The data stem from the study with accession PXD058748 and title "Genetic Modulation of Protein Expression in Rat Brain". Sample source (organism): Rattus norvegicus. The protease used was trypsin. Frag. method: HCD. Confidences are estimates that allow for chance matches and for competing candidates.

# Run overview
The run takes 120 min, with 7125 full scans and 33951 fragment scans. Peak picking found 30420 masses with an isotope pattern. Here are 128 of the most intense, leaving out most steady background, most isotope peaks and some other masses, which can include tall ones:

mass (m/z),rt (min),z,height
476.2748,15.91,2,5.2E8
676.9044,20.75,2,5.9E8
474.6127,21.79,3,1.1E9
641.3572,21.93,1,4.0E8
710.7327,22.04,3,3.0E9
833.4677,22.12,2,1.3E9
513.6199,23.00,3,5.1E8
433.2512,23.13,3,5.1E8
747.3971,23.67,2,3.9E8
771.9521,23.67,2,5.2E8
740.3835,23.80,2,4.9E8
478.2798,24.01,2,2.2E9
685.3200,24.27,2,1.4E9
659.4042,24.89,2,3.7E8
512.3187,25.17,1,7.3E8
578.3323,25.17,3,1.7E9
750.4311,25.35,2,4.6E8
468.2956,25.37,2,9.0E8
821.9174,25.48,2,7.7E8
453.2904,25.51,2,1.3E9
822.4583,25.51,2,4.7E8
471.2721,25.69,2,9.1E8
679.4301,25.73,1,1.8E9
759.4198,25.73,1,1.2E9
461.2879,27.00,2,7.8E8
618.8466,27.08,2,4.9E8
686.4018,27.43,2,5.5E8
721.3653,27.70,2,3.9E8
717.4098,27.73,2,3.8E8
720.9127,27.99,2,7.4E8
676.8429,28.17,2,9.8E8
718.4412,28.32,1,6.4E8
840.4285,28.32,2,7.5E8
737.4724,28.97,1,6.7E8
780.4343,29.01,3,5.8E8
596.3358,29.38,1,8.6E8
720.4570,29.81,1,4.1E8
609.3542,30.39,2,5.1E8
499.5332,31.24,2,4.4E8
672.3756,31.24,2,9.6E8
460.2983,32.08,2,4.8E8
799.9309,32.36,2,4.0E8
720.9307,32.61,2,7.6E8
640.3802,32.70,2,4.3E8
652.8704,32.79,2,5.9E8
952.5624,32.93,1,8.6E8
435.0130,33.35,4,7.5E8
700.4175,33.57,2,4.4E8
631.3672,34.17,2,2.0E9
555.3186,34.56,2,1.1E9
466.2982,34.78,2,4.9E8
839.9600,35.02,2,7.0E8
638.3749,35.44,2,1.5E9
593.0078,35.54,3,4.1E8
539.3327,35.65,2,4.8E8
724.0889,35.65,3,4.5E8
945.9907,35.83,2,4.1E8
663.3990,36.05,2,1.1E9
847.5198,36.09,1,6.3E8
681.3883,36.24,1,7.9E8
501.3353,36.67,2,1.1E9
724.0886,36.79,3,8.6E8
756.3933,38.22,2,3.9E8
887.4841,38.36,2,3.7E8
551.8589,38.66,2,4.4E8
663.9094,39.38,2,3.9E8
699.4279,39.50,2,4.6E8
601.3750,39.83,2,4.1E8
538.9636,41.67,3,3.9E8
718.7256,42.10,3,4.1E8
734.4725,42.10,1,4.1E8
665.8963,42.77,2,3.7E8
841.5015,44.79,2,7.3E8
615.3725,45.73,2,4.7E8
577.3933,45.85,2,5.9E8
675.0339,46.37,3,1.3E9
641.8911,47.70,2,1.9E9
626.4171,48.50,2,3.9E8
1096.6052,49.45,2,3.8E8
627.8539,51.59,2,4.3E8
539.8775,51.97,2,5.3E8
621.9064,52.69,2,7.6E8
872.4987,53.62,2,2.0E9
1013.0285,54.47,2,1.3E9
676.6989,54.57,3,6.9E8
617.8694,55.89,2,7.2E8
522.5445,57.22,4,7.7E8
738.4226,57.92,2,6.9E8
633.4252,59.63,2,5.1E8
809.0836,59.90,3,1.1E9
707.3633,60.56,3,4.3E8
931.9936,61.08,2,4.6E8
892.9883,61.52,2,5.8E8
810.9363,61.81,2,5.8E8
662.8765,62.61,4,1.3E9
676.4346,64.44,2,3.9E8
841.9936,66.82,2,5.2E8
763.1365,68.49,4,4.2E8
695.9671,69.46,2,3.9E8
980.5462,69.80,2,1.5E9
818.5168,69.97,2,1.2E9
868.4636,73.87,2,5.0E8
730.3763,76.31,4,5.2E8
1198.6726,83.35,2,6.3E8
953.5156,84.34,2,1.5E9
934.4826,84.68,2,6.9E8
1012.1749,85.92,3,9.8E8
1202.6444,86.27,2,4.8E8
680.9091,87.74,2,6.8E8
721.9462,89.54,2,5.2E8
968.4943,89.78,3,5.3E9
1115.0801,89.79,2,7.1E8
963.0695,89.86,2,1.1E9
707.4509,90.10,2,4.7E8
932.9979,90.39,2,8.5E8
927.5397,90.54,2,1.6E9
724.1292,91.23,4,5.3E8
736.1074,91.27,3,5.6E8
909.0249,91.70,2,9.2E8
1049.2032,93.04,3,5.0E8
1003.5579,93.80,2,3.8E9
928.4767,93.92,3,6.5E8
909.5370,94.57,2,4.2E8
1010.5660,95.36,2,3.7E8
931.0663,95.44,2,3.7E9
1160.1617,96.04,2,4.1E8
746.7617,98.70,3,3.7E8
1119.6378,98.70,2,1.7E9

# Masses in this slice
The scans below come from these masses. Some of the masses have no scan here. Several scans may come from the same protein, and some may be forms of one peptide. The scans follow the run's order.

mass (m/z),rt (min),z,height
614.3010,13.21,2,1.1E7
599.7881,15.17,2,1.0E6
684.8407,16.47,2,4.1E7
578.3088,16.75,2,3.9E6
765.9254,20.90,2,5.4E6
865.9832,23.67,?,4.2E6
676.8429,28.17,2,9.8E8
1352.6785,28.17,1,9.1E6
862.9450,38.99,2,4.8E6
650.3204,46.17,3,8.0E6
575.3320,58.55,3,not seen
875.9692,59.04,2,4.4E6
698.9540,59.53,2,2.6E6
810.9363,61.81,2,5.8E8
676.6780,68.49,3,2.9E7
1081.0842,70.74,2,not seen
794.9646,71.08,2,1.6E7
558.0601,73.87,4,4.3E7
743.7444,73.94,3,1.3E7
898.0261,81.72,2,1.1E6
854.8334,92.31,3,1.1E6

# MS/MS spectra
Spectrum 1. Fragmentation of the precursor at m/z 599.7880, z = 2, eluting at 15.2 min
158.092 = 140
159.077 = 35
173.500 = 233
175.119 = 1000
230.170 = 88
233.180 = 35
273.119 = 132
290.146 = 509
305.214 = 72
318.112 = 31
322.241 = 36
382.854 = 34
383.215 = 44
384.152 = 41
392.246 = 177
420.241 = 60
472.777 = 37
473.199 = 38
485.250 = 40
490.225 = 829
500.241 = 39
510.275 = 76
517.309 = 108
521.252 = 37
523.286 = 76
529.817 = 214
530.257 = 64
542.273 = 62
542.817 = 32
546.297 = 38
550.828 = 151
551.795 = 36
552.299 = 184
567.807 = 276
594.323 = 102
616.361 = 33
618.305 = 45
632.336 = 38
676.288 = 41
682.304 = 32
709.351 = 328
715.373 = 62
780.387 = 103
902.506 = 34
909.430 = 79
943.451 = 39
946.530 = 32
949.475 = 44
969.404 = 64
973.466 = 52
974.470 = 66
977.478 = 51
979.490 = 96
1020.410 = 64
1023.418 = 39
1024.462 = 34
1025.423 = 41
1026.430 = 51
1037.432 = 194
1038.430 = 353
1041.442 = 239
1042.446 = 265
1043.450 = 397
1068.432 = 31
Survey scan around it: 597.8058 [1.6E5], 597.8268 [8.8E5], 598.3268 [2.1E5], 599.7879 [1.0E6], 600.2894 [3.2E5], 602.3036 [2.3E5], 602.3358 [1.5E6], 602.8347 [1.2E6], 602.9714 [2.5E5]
Peaks accounted for:
y1-NH3: 158.09
y1: 175.12
y2-NH3: 273.12
y2: 290.15
tag ion: 305.21
internal-MAD: 318.11
b1: 392.25
y4-NH3: 473.20
y4: 490.23
b2: 523.29
b3: 594.32
y6: 676.29
b4: 709.35
b5: 780.39
b6: 909.43
b7: 1024.46
Match: (tmtpro)-SMADAEDR, probability 0.99
Protein: Mitochondrial poly(A) polymerase (Mtpap, D3ZPN5)

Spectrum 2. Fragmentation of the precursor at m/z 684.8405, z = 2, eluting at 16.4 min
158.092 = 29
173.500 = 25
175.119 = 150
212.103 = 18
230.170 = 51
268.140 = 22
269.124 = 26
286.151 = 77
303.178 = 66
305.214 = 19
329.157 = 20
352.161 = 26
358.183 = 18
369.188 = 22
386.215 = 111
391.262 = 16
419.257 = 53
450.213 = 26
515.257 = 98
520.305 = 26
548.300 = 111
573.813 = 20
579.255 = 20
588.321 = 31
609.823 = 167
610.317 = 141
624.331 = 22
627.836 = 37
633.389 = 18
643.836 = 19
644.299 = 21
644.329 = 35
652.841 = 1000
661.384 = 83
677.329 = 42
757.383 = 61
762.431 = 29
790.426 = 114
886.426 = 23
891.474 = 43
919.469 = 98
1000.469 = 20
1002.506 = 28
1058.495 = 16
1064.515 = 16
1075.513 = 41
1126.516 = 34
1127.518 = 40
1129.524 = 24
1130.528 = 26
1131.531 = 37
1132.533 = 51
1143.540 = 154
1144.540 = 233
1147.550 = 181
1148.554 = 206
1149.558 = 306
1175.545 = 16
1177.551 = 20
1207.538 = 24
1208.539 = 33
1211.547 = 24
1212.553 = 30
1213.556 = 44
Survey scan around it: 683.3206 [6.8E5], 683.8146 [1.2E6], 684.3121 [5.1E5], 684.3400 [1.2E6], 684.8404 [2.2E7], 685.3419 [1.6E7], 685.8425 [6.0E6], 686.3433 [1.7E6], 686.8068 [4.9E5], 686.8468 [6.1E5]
Peaks accounted for:
y1-NH3: 158.09
y1: 175.12
y2-NH3: 286.15
y2: 303.18
tag ion: 305.21
y3-CH4SO: 386.22
a1: 391.26
b1: 419.26
y3: 450.21
y4-CH4SO: 515.26
a2: 520.31
b2: 548.30
y4: 579.26
a3: 633.39
y5-CH4SO: 644.30
parent-CH4SO++: 652.84
b3: 661.38
y6-CH4SO: 757.38
a4: 762.43
b4: 790.43
y7-CH4SO: 886.43
a5: 891.47
b5: 919.47
b6-CH4SO: 1002.51
Match: (tmtpro)-NELEEM(ox)QR, probability 0.99
Protein: Synaptosomal-associated protein 25 (Snap25, P60881)

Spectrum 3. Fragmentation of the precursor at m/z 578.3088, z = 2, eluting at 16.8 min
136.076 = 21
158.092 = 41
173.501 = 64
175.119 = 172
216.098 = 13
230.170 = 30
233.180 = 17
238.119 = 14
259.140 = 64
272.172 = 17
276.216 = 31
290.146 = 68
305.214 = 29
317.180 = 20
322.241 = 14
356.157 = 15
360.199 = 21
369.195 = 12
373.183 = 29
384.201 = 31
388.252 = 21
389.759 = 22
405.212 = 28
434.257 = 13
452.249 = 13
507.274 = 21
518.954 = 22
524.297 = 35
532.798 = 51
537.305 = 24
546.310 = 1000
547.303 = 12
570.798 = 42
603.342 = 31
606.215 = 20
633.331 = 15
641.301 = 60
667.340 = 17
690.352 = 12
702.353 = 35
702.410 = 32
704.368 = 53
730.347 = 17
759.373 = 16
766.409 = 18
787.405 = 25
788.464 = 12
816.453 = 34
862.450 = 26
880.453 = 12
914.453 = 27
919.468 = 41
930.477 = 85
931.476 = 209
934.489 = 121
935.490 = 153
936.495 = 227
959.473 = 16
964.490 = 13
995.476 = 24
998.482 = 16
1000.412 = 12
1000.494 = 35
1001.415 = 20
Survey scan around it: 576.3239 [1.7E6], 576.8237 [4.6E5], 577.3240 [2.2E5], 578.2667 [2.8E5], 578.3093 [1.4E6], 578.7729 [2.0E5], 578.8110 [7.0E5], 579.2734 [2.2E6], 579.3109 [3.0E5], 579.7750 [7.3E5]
Peaks accounted for:
y1-NH3: 158.09
y1: 175.12
internal-NT: 216.10
y2-NH3: 259.14
tag ion: 305.21
y3-NH3: 373.18
b1: 452.25
parent-CH4SO++: 546.31
b4-CH4SO: 603.34
y6: 633.33
b4: 667.34
b5-CH4SO: 702.41
y7: 704.37
b5: 766.41
b6-CH4SO: 816.45
b6-H2O: 862.45
b6: 880.45
Match: (tmtpro)-M(ox)ASGVNTR, probability 0.95
Protein: V-type proton ATPase 116 kDa subunit a 1 (Atp6v0a1, P25286)

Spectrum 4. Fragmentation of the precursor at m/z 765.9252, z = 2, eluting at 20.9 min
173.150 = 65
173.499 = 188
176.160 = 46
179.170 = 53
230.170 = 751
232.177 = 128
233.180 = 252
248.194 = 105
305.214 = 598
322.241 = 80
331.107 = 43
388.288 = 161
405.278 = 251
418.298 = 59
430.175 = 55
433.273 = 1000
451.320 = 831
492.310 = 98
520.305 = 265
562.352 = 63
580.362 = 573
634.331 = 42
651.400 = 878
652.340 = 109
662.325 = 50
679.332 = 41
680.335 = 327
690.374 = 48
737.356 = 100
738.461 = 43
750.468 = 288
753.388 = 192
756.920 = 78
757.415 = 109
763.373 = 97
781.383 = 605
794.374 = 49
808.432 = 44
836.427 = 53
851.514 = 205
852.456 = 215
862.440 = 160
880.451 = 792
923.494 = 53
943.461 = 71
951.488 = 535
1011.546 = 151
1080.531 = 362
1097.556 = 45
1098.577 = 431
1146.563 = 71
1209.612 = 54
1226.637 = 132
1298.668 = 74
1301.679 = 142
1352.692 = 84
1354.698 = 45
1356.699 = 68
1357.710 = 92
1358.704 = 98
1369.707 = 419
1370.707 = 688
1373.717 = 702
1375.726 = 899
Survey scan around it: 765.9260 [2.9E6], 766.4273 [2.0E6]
Peaks accounted for:
tag ion: 305.21
a1: 405.28
b1: 433.27
y1: 451.32
a2: 492.31
b2: 520.31
y2-H2O: 562.35
y2: 580.36
y3: 651.40
a3: 652.34
b3-H2O: 662.33
b3: 680.34
y4: 750.47
a4: 753.39
parent-H2O++: 756.92
parent-NH3++: 757.42
b4-H2O: 763.37
b4: 781.38
y5: 851.51
a5: 852.46
b5-H2O: 862.44
b5: 880.45
a6: 923.49
b6: 951.49
y6: 1011.55
b7: 1080.53
y7: 1098.58
Match: (tmtpro)-QSC(cam)TVAEK(tmtpro), probability 0.99
Protein: Importin 4 (Predicted), isoform CRA_b (Ipo4, A6KH24)

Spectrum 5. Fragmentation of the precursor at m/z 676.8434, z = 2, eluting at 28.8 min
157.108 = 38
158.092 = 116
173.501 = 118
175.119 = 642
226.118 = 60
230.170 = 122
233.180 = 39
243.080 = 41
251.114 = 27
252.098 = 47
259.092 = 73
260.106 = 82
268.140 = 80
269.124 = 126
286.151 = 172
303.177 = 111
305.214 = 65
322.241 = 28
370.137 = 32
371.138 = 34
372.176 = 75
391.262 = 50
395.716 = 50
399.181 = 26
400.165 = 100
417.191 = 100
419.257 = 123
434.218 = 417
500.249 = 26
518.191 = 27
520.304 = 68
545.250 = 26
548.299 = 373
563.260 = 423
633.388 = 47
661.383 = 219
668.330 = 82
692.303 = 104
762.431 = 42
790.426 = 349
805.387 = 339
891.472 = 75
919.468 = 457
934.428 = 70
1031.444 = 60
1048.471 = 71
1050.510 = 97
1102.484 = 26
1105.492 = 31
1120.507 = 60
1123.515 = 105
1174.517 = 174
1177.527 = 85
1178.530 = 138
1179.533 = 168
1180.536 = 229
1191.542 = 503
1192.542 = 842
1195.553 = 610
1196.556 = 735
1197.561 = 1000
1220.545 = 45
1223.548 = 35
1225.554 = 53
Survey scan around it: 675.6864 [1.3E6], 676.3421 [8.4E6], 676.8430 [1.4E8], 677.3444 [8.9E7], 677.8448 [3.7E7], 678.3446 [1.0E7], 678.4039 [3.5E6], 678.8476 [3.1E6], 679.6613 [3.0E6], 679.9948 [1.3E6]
Relative to scan 2, this peptide measures about 15.99 Da lighter. Recurring here: scan 2's b1, b2, b3, b4, b5, y1 and y2. Moved by the same mass: that scan's y3 to 434.22, y4 to 563.26.
Peaks accounted for:
y1-H2O: 157.11
y1-NH3: 158.09
y1: 175.12
internal-EE: 259.09
internal-MQ: 260.11
y2-NH3: 286.15
y2: 303.18
tag ion: 305.21
internal-ELE: 372.18
a1: 391.26
y3-NH3: 417.19
b1: 419.26
y3: 434.22
internal-EEMQ: 518.19
a2: 520.30
y4-H2O: 545.25
b2: 548.30
y4: 563.26
a3: 633.39
b3: 661.38
parent-NH3++: 668.33
y5: 692.30
a4: 762.43
b4: 790.43
y6: 805.39
a5: 891.47
b5: 919.47
y7: 934.43
b6: 1050.51
Match: (tmtpro)-NELEEMQR, probability 0.99
Protein: Synaptosomal-associated protein 25 (Snap25, P60881)

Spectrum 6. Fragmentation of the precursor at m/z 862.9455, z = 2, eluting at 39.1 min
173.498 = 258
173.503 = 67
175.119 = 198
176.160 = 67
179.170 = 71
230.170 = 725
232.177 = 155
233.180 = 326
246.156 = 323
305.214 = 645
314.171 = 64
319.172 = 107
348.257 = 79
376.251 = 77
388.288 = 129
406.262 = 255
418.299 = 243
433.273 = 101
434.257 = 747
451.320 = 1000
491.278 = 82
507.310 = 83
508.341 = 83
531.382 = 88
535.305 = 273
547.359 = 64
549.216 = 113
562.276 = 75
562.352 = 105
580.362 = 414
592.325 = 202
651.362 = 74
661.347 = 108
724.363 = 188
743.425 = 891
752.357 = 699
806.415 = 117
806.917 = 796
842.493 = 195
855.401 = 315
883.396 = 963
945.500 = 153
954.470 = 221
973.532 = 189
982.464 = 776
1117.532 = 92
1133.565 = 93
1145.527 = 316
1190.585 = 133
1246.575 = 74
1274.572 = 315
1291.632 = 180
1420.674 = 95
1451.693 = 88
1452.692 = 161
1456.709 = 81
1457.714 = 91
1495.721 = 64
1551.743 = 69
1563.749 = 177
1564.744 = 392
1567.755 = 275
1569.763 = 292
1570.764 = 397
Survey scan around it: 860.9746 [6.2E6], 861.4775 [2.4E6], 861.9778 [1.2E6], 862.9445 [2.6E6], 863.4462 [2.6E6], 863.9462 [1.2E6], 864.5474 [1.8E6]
Peaks accounted for:
tag ion: 305.21
a1: 406.26
b1: 434.26
y1: 451.32
a2: 507.31
b2: 535.31
y2-H2O: 562.35
y2: 580.36
b3: 592.33
a4: 724.36
y3: 743.43
b4: 752.36
y4: 842.49
a5: 855.40
b5: 883.40
a6: 954.47
y5: 973.53
b6: 982.46
a7: 1117.53
y6: 1133.57
b7: 1145.53
y7: 1190.59
a8: 1246.58
b8: 1274.57
y8: 1291.63
Match: (tmtpro)-ETGC(cam)MVYEK(tmtpro), probability 0.99
Protein: Sodium-coupled neutral amino acid symporter 1 (Slc38a1, Q9JM15)

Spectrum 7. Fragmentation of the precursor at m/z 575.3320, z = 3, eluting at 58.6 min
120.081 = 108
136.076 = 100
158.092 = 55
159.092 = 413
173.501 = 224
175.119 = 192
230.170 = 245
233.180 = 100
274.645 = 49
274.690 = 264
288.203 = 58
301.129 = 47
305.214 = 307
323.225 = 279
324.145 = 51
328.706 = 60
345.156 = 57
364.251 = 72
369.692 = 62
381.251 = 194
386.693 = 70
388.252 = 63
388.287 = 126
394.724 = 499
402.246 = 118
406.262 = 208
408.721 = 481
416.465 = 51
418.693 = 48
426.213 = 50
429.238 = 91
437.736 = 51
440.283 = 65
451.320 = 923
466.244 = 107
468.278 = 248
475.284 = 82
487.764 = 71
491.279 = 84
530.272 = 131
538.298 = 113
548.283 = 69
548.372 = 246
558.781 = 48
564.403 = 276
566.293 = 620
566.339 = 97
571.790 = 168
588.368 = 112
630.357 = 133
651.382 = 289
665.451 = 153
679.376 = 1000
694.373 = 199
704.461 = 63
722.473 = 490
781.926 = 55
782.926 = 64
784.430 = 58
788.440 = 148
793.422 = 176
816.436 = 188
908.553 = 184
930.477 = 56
Peaks accounted for:
imm. W: 159.09
tag ion: 305.21
internal-HW: 324.15
internal-WGT: 345.16
b1: 406.26
b4++: 408.72
y1: 451.32
b6++: 530.27
a2: 538.30
b2-H2O: 548.28
y2: 564.40
b2: 566.29
b7-H2O++: 571.79
a3: 651.38
y3: 665.45
b3: 679.38
y4-H2O: 704.46
y4: 722.47
a4: 788.44
b4: 816.44
y5: 908.55
Match: (tmtpro)-TC(cam)LHWGTLK(tmtpro), probability 0.99
Protein: Solute carrier organic anion transporter family member 1A5 (Slco1a5, O88397) (or a close relative)

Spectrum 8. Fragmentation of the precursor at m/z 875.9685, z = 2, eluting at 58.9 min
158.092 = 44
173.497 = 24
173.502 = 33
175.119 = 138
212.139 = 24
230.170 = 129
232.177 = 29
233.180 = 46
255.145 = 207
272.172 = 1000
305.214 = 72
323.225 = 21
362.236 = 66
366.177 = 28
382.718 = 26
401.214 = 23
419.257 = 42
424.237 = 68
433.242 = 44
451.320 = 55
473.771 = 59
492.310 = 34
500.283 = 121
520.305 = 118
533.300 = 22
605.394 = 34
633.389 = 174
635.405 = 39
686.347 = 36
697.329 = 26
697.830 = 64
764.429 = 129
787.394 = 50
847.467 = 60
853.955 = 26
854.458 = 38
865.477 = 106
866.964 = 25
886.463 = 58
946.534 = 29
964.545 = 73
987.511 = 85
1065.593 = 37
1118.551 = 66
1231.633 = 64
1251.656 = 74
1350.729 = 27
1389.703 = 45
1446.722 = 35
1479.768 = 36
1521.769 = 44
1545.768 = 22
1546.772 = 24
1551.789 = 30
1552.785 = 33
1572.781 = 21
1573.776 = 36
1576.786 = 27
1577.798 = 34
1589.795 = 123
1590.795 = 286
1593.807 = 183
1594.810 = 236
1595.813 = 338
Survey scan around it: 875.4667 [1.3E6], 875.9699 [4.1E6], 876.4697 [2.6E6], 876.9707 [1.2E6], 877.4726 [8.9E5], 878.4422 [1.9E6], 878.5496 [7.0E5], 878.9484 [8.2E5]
Peaks accounted for:
y1-NH3: 158.09
y1: 175.12
y2-NH3: 255.15
y2: 272.17
tag ion: 305.21
b1: 362.24
y3: 401.21
b2: 419.26
a3: 492.31
y4: 500.28
b3: 520.31
a4: 605.39
b4: 633.39
y6: 686.35
b5: 764.43
y7: 787.39
b6-H2O: 847.47
b6: 865.48
parent-H2O++: 866.96
y8: 886.46
b7-H2O: 946.53
b7: 964.55
y9: 987.51
b8: 1065.59
y10: 1118.55
y11: 1231.63
b10: 1251.66
b11: 1350.73
y13: 1389.70
b12: 1479.77
Match: (tmtpro)-GGTLMTVTGEVEPR, probability 0.99
Protein: a variant or close relative of Cleavage stimulation factor subunit 2, tau variant (Cstf2t, A0ABK0L6W5)

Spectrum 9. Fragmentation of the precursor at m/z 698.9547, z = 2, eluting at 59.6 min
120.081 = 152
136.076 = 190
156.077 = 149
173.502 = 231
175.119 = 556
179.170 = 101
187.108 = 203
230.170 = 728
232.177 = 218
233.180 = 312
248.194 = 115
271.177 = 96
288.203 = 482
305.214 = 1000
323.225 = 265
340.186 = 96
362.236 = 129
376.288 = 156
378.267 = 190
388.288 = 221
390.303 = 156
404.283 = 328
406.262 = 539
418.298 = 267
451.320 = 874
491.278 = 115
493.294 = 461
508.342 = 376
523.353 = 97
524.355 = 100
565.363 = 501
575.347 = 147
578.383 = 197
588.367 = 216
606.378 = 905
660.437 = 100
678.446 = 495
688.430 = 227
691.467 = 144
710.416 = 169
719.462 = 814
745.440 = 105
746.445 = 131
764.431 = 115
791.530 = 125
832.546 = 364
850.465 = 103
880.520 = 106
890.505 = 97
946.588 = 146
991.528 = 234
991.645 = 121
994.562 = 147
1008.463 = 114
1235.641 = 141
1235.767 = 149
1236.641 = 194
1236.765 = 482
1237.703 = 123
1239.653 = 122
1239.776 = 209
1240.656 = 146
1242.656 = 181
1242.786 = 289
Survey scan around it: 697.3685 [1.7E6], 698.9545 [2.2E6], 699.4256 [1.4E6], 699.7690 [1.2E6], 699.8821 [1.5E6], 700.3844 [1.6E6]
Peaks accounted for:
tag ion: 305.21
a1: 378.27
b1: 406.26
y1: 451.32
b2: 493.29
y2: 565.36
a3: 578.38
b3-H2O: 588.37
b3: 606.38
y3-H2O: 660.44
y3: 678.45
a4: 691.47
b4: 719.46
y4: 791.53
b5: 832.55
b6: 946.59
y6: 991.65
Match: (tmtpro)-TSLILNK(tmtpro), probability 0.98
Protein: RCR-type E3 ubiquitin transferase (Mycbp2, A0A8I6A2N3)

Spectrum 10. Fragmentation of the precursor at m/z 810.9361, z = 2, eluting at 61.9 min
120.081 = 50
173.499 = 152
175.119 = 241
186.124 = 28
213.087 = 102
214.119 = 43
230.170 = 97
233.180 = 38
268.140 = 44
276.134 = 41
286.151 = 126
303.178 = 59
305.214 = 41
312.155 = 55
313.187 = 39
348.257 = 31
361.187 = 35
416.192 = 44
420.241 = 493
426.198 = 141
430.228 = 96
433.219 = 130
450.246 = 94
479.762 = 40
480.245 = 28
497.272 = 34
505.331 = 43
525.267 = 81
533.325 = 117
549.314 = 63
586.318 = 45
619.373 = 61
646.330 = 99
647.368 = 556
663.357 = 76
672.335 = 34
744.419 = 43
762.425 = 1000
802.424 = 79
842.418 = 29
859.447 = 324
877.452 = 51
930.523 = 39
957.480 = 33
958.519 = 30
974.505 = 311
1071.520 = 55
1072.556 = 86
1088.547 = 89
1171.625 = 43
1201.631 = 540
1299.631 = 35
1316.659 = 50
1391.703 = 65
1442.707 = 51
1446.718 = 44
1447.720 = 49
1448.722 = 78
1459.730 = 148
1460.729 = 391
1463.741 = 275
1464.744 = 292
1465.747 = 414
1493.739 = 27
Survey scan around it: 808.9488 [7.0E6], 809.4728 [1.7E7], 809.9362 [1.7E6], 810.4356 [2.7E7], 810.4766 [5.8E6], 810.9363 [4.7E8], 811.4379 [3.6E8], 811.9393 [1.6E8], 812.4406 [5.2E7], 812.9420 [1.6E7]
Peaks accounted for:
imm. F: 120.08
y1: 175.12
internal-VN-CO: 186.12
internal-PD: 213.09
internal-VN: 214.12
internal-FQ: 276.13
y2-NH3: 286.15
y2: 303.18
tag ion: 305.21
internal-PDV: 312.16
internal-VNV: 313.19
internal-NVF: 361.19
b1: 420.24
internal-NPDV: 426.20
y7-H2O++: 430.23
y3-NH3: 433.22
y3: 450.25
a2: 505.33
internal-PDVNV: 525.27
b2: 533.33
y4: 549.31
a3: 619.37
y5-NH3: 646.33
b3: 647.37
y5: 663.36
internal-PDVNVF: 672.34
b4: 744.42
y6: 762.43
parent-NH3++: 802.42
b5-NH3: 842.42
b5: 859.45
y7: 877.45
a6: 930.52
y8-NH3: 957.48
b6: 958.52
y8: 974.51
y9-NH3: 1071.52
b7: 1072.56
y9: 1088.55
b8: 1171.63
y10: 1201.63
Match: (tmtpro)-DLNPDVNVFQR, probability 0.99
Protein: V-type proton ATPase 116 kDa subunit a 1 (Atp6v0a1, P25286)

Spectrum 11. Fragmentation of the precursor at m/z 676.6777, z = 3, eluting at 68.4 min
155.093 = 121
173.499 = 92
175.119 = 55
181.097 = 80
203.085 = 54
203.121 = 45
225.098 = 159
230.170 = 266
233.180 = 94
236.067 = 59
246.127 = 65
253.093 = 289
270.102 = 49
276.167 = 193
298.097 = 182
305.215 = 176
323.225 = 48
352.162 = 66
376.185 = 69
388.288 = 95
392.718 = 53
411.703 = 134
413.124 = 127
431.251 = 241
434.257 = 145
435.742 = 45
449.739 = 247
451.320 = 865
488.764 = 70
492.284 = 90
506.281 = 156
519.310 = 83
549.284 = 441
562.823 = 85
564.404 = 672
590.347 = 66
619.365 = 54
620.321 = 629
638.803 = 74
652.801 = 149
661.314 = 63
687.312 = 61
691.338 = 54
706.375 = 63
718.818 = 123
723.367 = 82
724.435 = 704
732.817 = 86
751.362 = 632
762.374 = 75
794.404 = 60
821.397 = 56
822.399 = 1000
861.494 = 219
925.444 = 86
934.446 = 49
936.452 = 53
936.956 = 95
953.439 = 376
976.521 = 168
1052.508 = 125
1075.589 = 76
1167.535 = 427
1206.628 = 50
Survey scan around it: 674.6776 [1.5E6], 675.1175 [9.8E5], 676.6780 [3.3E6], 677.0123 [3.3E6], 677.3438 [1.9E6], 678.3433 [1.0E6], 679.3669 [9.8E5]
Peaks accounted for:
internal-AM: 203.09
internal-DH-CO: 225.10
internal-DH: 253.09
internal-HC(cam)-CO: 270.10
internal-HC(cam): 298.10
tag ion: 305.22
internal-VDH: 352.16
internal-DHC(cam): 413.12
y4++: 431.25
b1: 434.26
y1: 451.32
y5++: 488.76
b2: 549.28
y2: 564.40
b3: 620.32
b9++: 652.80
a4: 723.37
y3: 724.44
b10++: 732.82
b4: 751.36
a5: 794.40
b5: 822.40
y4: 861.49
a6: 925.44
b6: 953.44
y5: 976.52
b7: 1052.51
y6: 1075.59
b8: 1167.54
y7: 1206.63
Match: (tmtpro)-EDAMAMVDHC(cam)LK(tmtpro), probability 0.99
Protein: Matrin-3 (Matr3, P43244)

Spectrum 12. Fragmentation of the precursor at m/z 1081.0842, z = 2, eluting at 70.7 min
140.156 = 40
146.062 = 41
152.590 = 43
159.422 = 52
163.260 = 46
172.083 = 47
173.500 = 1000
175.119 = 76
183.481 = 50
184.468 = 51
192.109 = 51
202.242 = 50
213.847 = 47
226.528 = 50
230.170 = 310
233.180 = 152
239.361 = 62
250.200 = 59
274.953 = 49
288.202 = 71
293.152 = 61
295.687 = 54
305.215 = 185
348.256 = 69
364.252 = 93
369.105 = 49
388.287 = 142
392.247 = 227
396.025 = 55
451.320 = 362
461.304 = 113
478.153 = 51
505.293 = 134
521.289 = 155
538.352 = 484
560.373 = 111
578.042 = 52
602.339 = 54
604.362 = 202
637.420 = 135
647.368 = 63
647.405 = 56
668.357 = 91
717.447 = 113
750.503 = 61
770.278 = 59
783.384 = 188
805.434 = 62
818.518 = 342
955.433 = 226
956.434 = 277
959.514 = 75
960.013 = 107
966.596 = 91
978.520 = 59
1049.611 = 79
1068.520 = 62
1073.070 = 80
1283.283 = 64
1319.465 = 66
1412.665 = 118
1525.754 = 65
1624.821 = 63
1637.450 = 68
Peaks accounted for:
tag ion: 305.22
a1: 364.25
b1: 392.25
y1: 451.32
b2: 521.29
y2: 538.35
y3: 637.42
b3: 668.36
y4: 750.50
b4: 783.38
b6: 955.43
b7: 1068.52
Match: (tmtpro)-SEFDGDLQSQLVSK(tmtpro), probability 0.99
Protein: RCR-type E3 ubiquitin transferase (Mycbp2, A0A8I6A2N3)

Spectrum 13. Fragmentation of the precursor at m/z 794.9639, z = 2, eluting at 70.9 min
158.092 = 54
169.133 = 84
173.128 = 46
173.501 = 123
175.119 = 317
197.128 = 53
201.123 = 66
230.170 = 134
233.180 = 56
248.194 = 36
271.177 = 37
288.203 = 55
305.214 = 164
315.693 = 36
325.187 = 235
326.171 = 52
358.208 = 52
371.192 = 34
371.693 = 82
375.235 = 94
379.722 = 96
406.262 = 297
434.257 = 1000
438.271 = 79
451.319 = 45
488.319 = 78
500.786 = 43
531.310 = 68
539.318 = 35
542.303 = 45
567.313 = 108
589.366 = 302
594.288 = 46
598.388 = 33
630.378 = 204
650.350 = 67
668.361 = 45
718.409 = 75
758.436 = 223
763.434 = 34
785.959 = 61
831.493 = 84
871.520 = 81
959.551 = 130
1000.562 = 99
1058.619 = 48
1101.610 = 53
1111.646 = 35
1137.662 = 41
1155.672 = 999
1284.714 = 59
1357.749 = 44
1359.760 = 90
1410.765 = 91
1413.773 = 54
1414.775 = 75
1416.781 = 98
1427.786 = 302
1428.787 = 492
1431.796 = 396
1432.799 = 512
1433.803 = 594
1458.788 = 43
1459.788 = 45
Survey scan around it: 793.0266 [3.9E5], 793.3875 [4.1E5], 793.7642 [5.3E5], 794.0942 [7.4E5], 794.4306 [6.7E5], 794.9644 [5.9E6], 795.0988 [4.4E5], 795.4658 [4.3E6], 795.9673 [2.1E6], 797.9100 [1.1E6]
Peaks accounted for:
y1-NH3: 158.09
internal-PV-CO: 169.13
internal-LS-CO: 173.13
y1: 175.12
internal-PV: 197.13
internal-LS: 201.12
y2-NH3: 271.18
y2: 288.20
tag ion: 305.21
internal-PVQ: 325.19
y3-NH3: 358.21
internal-QLE: 371.19
y3: 375.24
a1: 406.26
b1: 434.26
internal-PVQL: 438.27
y4: 488.32
b2: 531.31
internal-PVQLE: 567.31
y5: 589.37
b3: 630.38
internal-PVQLET: 668.36
y6: 718.41
b4: 758.44
parent-H2O++: 785.96
y7: 831.49
b5: 871.52
y8: 959.55
b6: 1000.56
y9: 1058.62
b7: 1101.61
y10-H2O: 1137.66
y10: 1155.67
Match: (tmtpro)-EPVQLETLSIR, probability 0.99
Protein: Small nuclear ribonucleoprotein Sm D1 (Snrpd1, A6KNE7)

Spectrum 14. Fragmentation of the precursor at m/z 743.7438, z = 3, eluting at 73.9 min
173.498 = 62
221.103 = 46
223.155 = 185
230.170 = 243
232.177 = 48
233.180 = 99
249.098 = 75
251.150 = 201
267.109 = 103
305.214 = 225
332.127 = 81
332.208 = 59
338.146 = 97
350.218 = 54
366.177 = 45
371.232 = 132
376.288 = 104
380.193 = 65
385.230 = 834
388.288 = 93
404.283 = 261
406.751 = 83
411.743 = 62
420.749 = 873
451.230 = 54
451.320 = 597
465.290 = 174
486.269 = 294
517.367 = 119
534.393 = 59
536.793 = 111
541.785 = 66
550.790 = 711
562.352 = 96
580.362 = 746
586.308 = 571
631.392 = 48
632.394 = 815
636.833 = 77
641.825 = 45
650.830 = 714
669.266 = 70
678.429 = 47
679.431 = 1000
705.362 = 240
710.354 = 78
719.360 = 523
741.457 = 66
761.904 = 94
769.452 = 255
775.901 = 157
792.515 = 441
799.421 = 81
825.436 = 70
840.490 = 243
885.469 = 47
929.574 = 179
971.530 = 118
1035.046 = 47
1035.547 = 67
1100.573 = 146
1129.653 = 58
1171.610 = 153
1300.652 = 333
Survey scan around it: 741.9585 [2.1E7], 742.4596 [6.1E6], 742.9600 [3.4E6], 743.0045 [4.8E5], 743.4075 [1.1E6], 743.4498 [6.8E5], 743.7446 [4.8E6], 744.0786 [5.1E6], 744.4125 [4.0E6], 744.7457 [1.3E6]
Peaks accounted for:
internal-HL-CO: 223.16
internal-EH-H2O: 249.10
internal-HL: 251.15
internal-EH: 267.11
tag ion: 305.21
internal-AME: 332.13
internal-AEH: 338.15
internal-HLV: 350.22
internal-LDH: 366.18
a1: 376.29
internal-EHL: 380.19
b4++: 385.23
b1: 404.28
b5-H2O++: 411.74
b5++: 420.75
internal-AEHL: 451.23
y1: 451.32
y5++: 465.29
b6++: 486.27
b2: 517.37
b7-H2O++: 541.79
b7++: 550.79
y2-H2O: 562.35
y2: 580.36
b8++: 586.31
b3: 632.39
b9-H2O++: 641.83
b9++: 650.83
y3: 679.43
b10-H2O++: 710.35
b10++: 719.36
a4: 741.46
b4: 769.45
b11++: 775.90
y4: 792.52
y11++: 799.42
b12++: 825.44
b5: 840.49
y5: 929.57
b6: 971.53
b7: 1100.57
y7: 1129.65
b8: 1171.61
b9: 1300.65
Match: (tmtpro)-VLDHAMEAEHLVEK(tmtpro), probability 0.99
Protein: Spectrin beta chain, non-erythrocytic 2 (Sptbn2, Q9QWN8)

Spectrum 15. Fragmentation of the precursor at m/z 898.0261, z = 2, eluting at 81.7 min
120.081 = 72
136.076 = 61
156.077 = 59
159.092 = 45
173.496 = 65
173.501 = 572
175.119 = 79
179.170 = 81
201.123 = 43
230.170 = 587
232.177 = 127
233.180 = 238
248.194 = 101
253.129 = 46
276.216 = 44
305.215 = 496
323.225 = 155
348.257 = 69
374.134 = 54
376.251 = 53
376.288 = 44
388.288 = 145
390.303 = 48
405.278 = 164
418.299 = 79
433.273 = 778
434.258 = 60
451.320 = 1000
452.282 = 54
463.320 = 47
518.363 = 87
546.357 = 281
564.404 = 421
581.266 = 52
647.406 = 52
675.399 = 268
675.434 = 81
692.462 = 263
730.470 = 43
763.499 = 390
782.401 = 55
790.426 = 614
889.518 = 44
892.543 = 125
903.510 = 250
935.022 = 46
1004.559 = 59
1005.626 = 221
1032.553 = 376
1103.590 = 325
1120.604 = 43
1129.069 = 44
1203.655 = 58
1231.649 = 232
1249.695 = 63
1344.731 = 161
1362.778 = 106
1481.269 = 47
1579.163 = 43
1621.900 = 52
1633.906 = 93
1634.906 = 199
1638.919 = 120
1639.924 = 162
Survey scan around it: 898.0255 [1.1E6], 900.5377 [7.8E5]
Peaks accounted for:
tag ion: 305.22
a1: 405.28
b1: 433.27
y1: 451.32
a2: 518.36
b2: 546.36
y2: 564.40
a3: 647.41
b3: 675.40
y3-NH3: 675.43
y3: 692.46
y4: 763.50
b4: 790.43
parent-NH3++: 889.52
y5: 892.54
b5: 903.51
a6: 1004.56
y6: 1005.63
b6: 1032.55
b7: 1103.59
a8: 1203.66
b8: 1231.65
y8: 1249.70
b9: 1344.73
y9: 1362.78
Match: (tmtpro)-QLEDLEAQLK(tmtpro), probability 0.99
Protein: Paladin (Pald1, D3ZCT5)

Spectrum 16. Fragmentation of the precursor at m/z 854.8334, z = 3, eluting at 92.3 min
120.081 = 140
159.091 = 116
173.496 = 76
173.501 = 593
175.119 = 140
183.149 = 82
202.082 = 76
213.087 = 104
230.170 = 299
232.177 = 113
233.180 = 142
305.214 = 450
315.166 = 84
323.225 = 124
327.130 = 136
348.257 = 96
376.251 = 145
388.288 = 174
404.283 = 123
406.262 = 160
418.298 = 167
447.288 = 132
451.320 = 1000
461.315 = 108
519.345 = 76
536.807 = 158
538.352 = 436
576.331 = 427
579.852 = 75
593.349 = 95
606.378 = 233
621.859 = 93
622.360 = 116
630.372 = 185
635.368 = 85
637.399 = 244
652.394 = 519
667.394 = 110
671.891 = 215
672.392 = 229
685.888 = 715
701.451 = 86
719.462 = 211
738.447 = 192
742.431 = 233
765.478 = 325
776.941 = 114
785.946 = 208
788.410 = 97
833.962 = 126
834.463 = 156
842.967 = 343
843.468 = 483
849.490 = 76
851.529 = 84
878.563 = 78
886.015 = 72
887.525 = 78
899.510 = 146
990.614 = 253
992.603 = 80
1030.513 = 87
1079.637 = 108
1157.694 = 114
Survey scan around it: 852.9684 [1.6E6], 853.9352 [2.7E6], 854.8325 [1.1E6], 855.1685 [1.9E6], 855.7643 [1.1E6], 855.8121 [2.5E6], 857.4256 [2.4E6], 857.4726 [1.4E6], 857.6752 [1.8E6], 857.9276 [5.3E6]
Peaks accounted for:
internal-SN: 202.08
tag ion: 305.21
internal-LSN: 315.17
y1: 451.32
b1: 461.32
b7++: 536.81
y2: 538.35
b8++: 593.35
b9++: 621.86
b9++ isotope: 622.36
y3-NH3: 635.37
y3: 652.39
b10++: 685.89
b11++: 742.43
y4: 765.48
b12-H2O++: 776.94
b12++: 785.95
b13-H2O++: 833.96
b13-H2O++ isotope: 834.46
b13++: 842.97
b13++ isotope: 843.47
y5: 878.56
b5: 887.53
b14++: 899.51
y6: 992.60
y7: 1079.64
Match: (tmtpro)-RPTVEQGLGQLSNLLNSK(tmtpro), probability 0.99
Protein: Plexin-B1 (Plxnb1, D3ZDX5)

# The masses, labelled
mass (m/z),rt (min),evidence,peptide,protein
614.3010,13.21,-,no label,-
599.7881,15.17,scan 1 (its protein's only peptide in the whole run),(tmtpro)-SMADAEDR,Mtpap (rests on one peptide)
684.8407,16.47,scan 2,(tmtpro)-NELEEM(ox)QR,Snap25
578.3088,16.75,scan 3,(tmtpro)-M(ox)ASGVNTR,Atp6v0a1
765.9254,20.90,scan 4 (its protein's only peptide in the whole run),(tmtpro)-QSC(cam)TVAEK(tmtpro),Ipo4 (rests on one peptide)
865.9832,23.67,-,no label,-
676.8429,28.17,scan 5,(tmtpro)-NELEEMQR,Snap25
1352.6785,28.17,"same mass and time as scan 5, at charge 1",(tmtpro)-NELEEMQR,Snap25
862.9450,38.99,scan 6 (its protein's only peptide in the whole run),(tmtpro)-ETGC(cam)MVYEK(tmtpro),Slc38a1 (rests on one peptide)
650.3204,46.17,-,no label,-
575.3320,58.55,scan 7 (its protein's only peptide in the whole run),(tmtpro)-TC(cam)LHWGTLK(tmtpro),Slco1a5 (or a close relative) (rests on one peptide)
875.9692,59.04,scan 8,(tmtpro)-GGTLMTVTGEVEPR,a variant or close relative of Cstf2t
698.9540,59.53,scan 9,(tmtpro)-TSLILNK(tmtpro),Mycbp2
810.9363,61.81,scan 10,(tmtpro)-DLNPDVNVFQR,Atp6v0a1
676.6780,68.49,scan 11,(tmtpro)-EDAMAMVDHC(cam)LK(tmtpro),Matr3
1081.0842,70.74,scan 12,(tmtpro)-SEFDGDLQSQLVSK(tmtpro),Mycbp2
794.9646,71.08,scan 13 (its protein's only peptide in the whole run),(tmtpro)-EPVQLETLSIR,Snrpd1 (rests on one peptide)
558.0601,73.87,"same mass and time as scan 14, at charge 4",(tmtpro)-VLDHAMEAEHLVEK(tmtpro),Sptbn2
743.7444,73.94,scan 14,(tmtpro)-VLDHAMEAEHLVEK(tmtpro),Sptbn2
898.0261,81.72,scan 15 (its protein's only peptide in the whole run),(tmtpro)-QLEDLEAQLK(tmtpro),Pald1 (rests on one peptide)
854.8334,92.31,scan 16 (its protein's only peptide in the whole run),(tmtpro)-RPTVEQGLGQLSNLLNSK(tmtpro),Plxnb1 (rests on one peptide)

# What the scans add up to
- Scans 3 and 10: 2 peptides of V-type proton ATPase 116 kDa subunit a 1 (Atp6v0a1, P25286). These scans cover residues 39-49 and 257-264 of its 838 residues.
- Scans 9 and 12: 2 peptides of RCR-type E3 ubiquitin transferase (Mycbp2, A0A8I6A2N3). These scans cover residues 1998-2011 and 2383-2389 of its 4865 residues.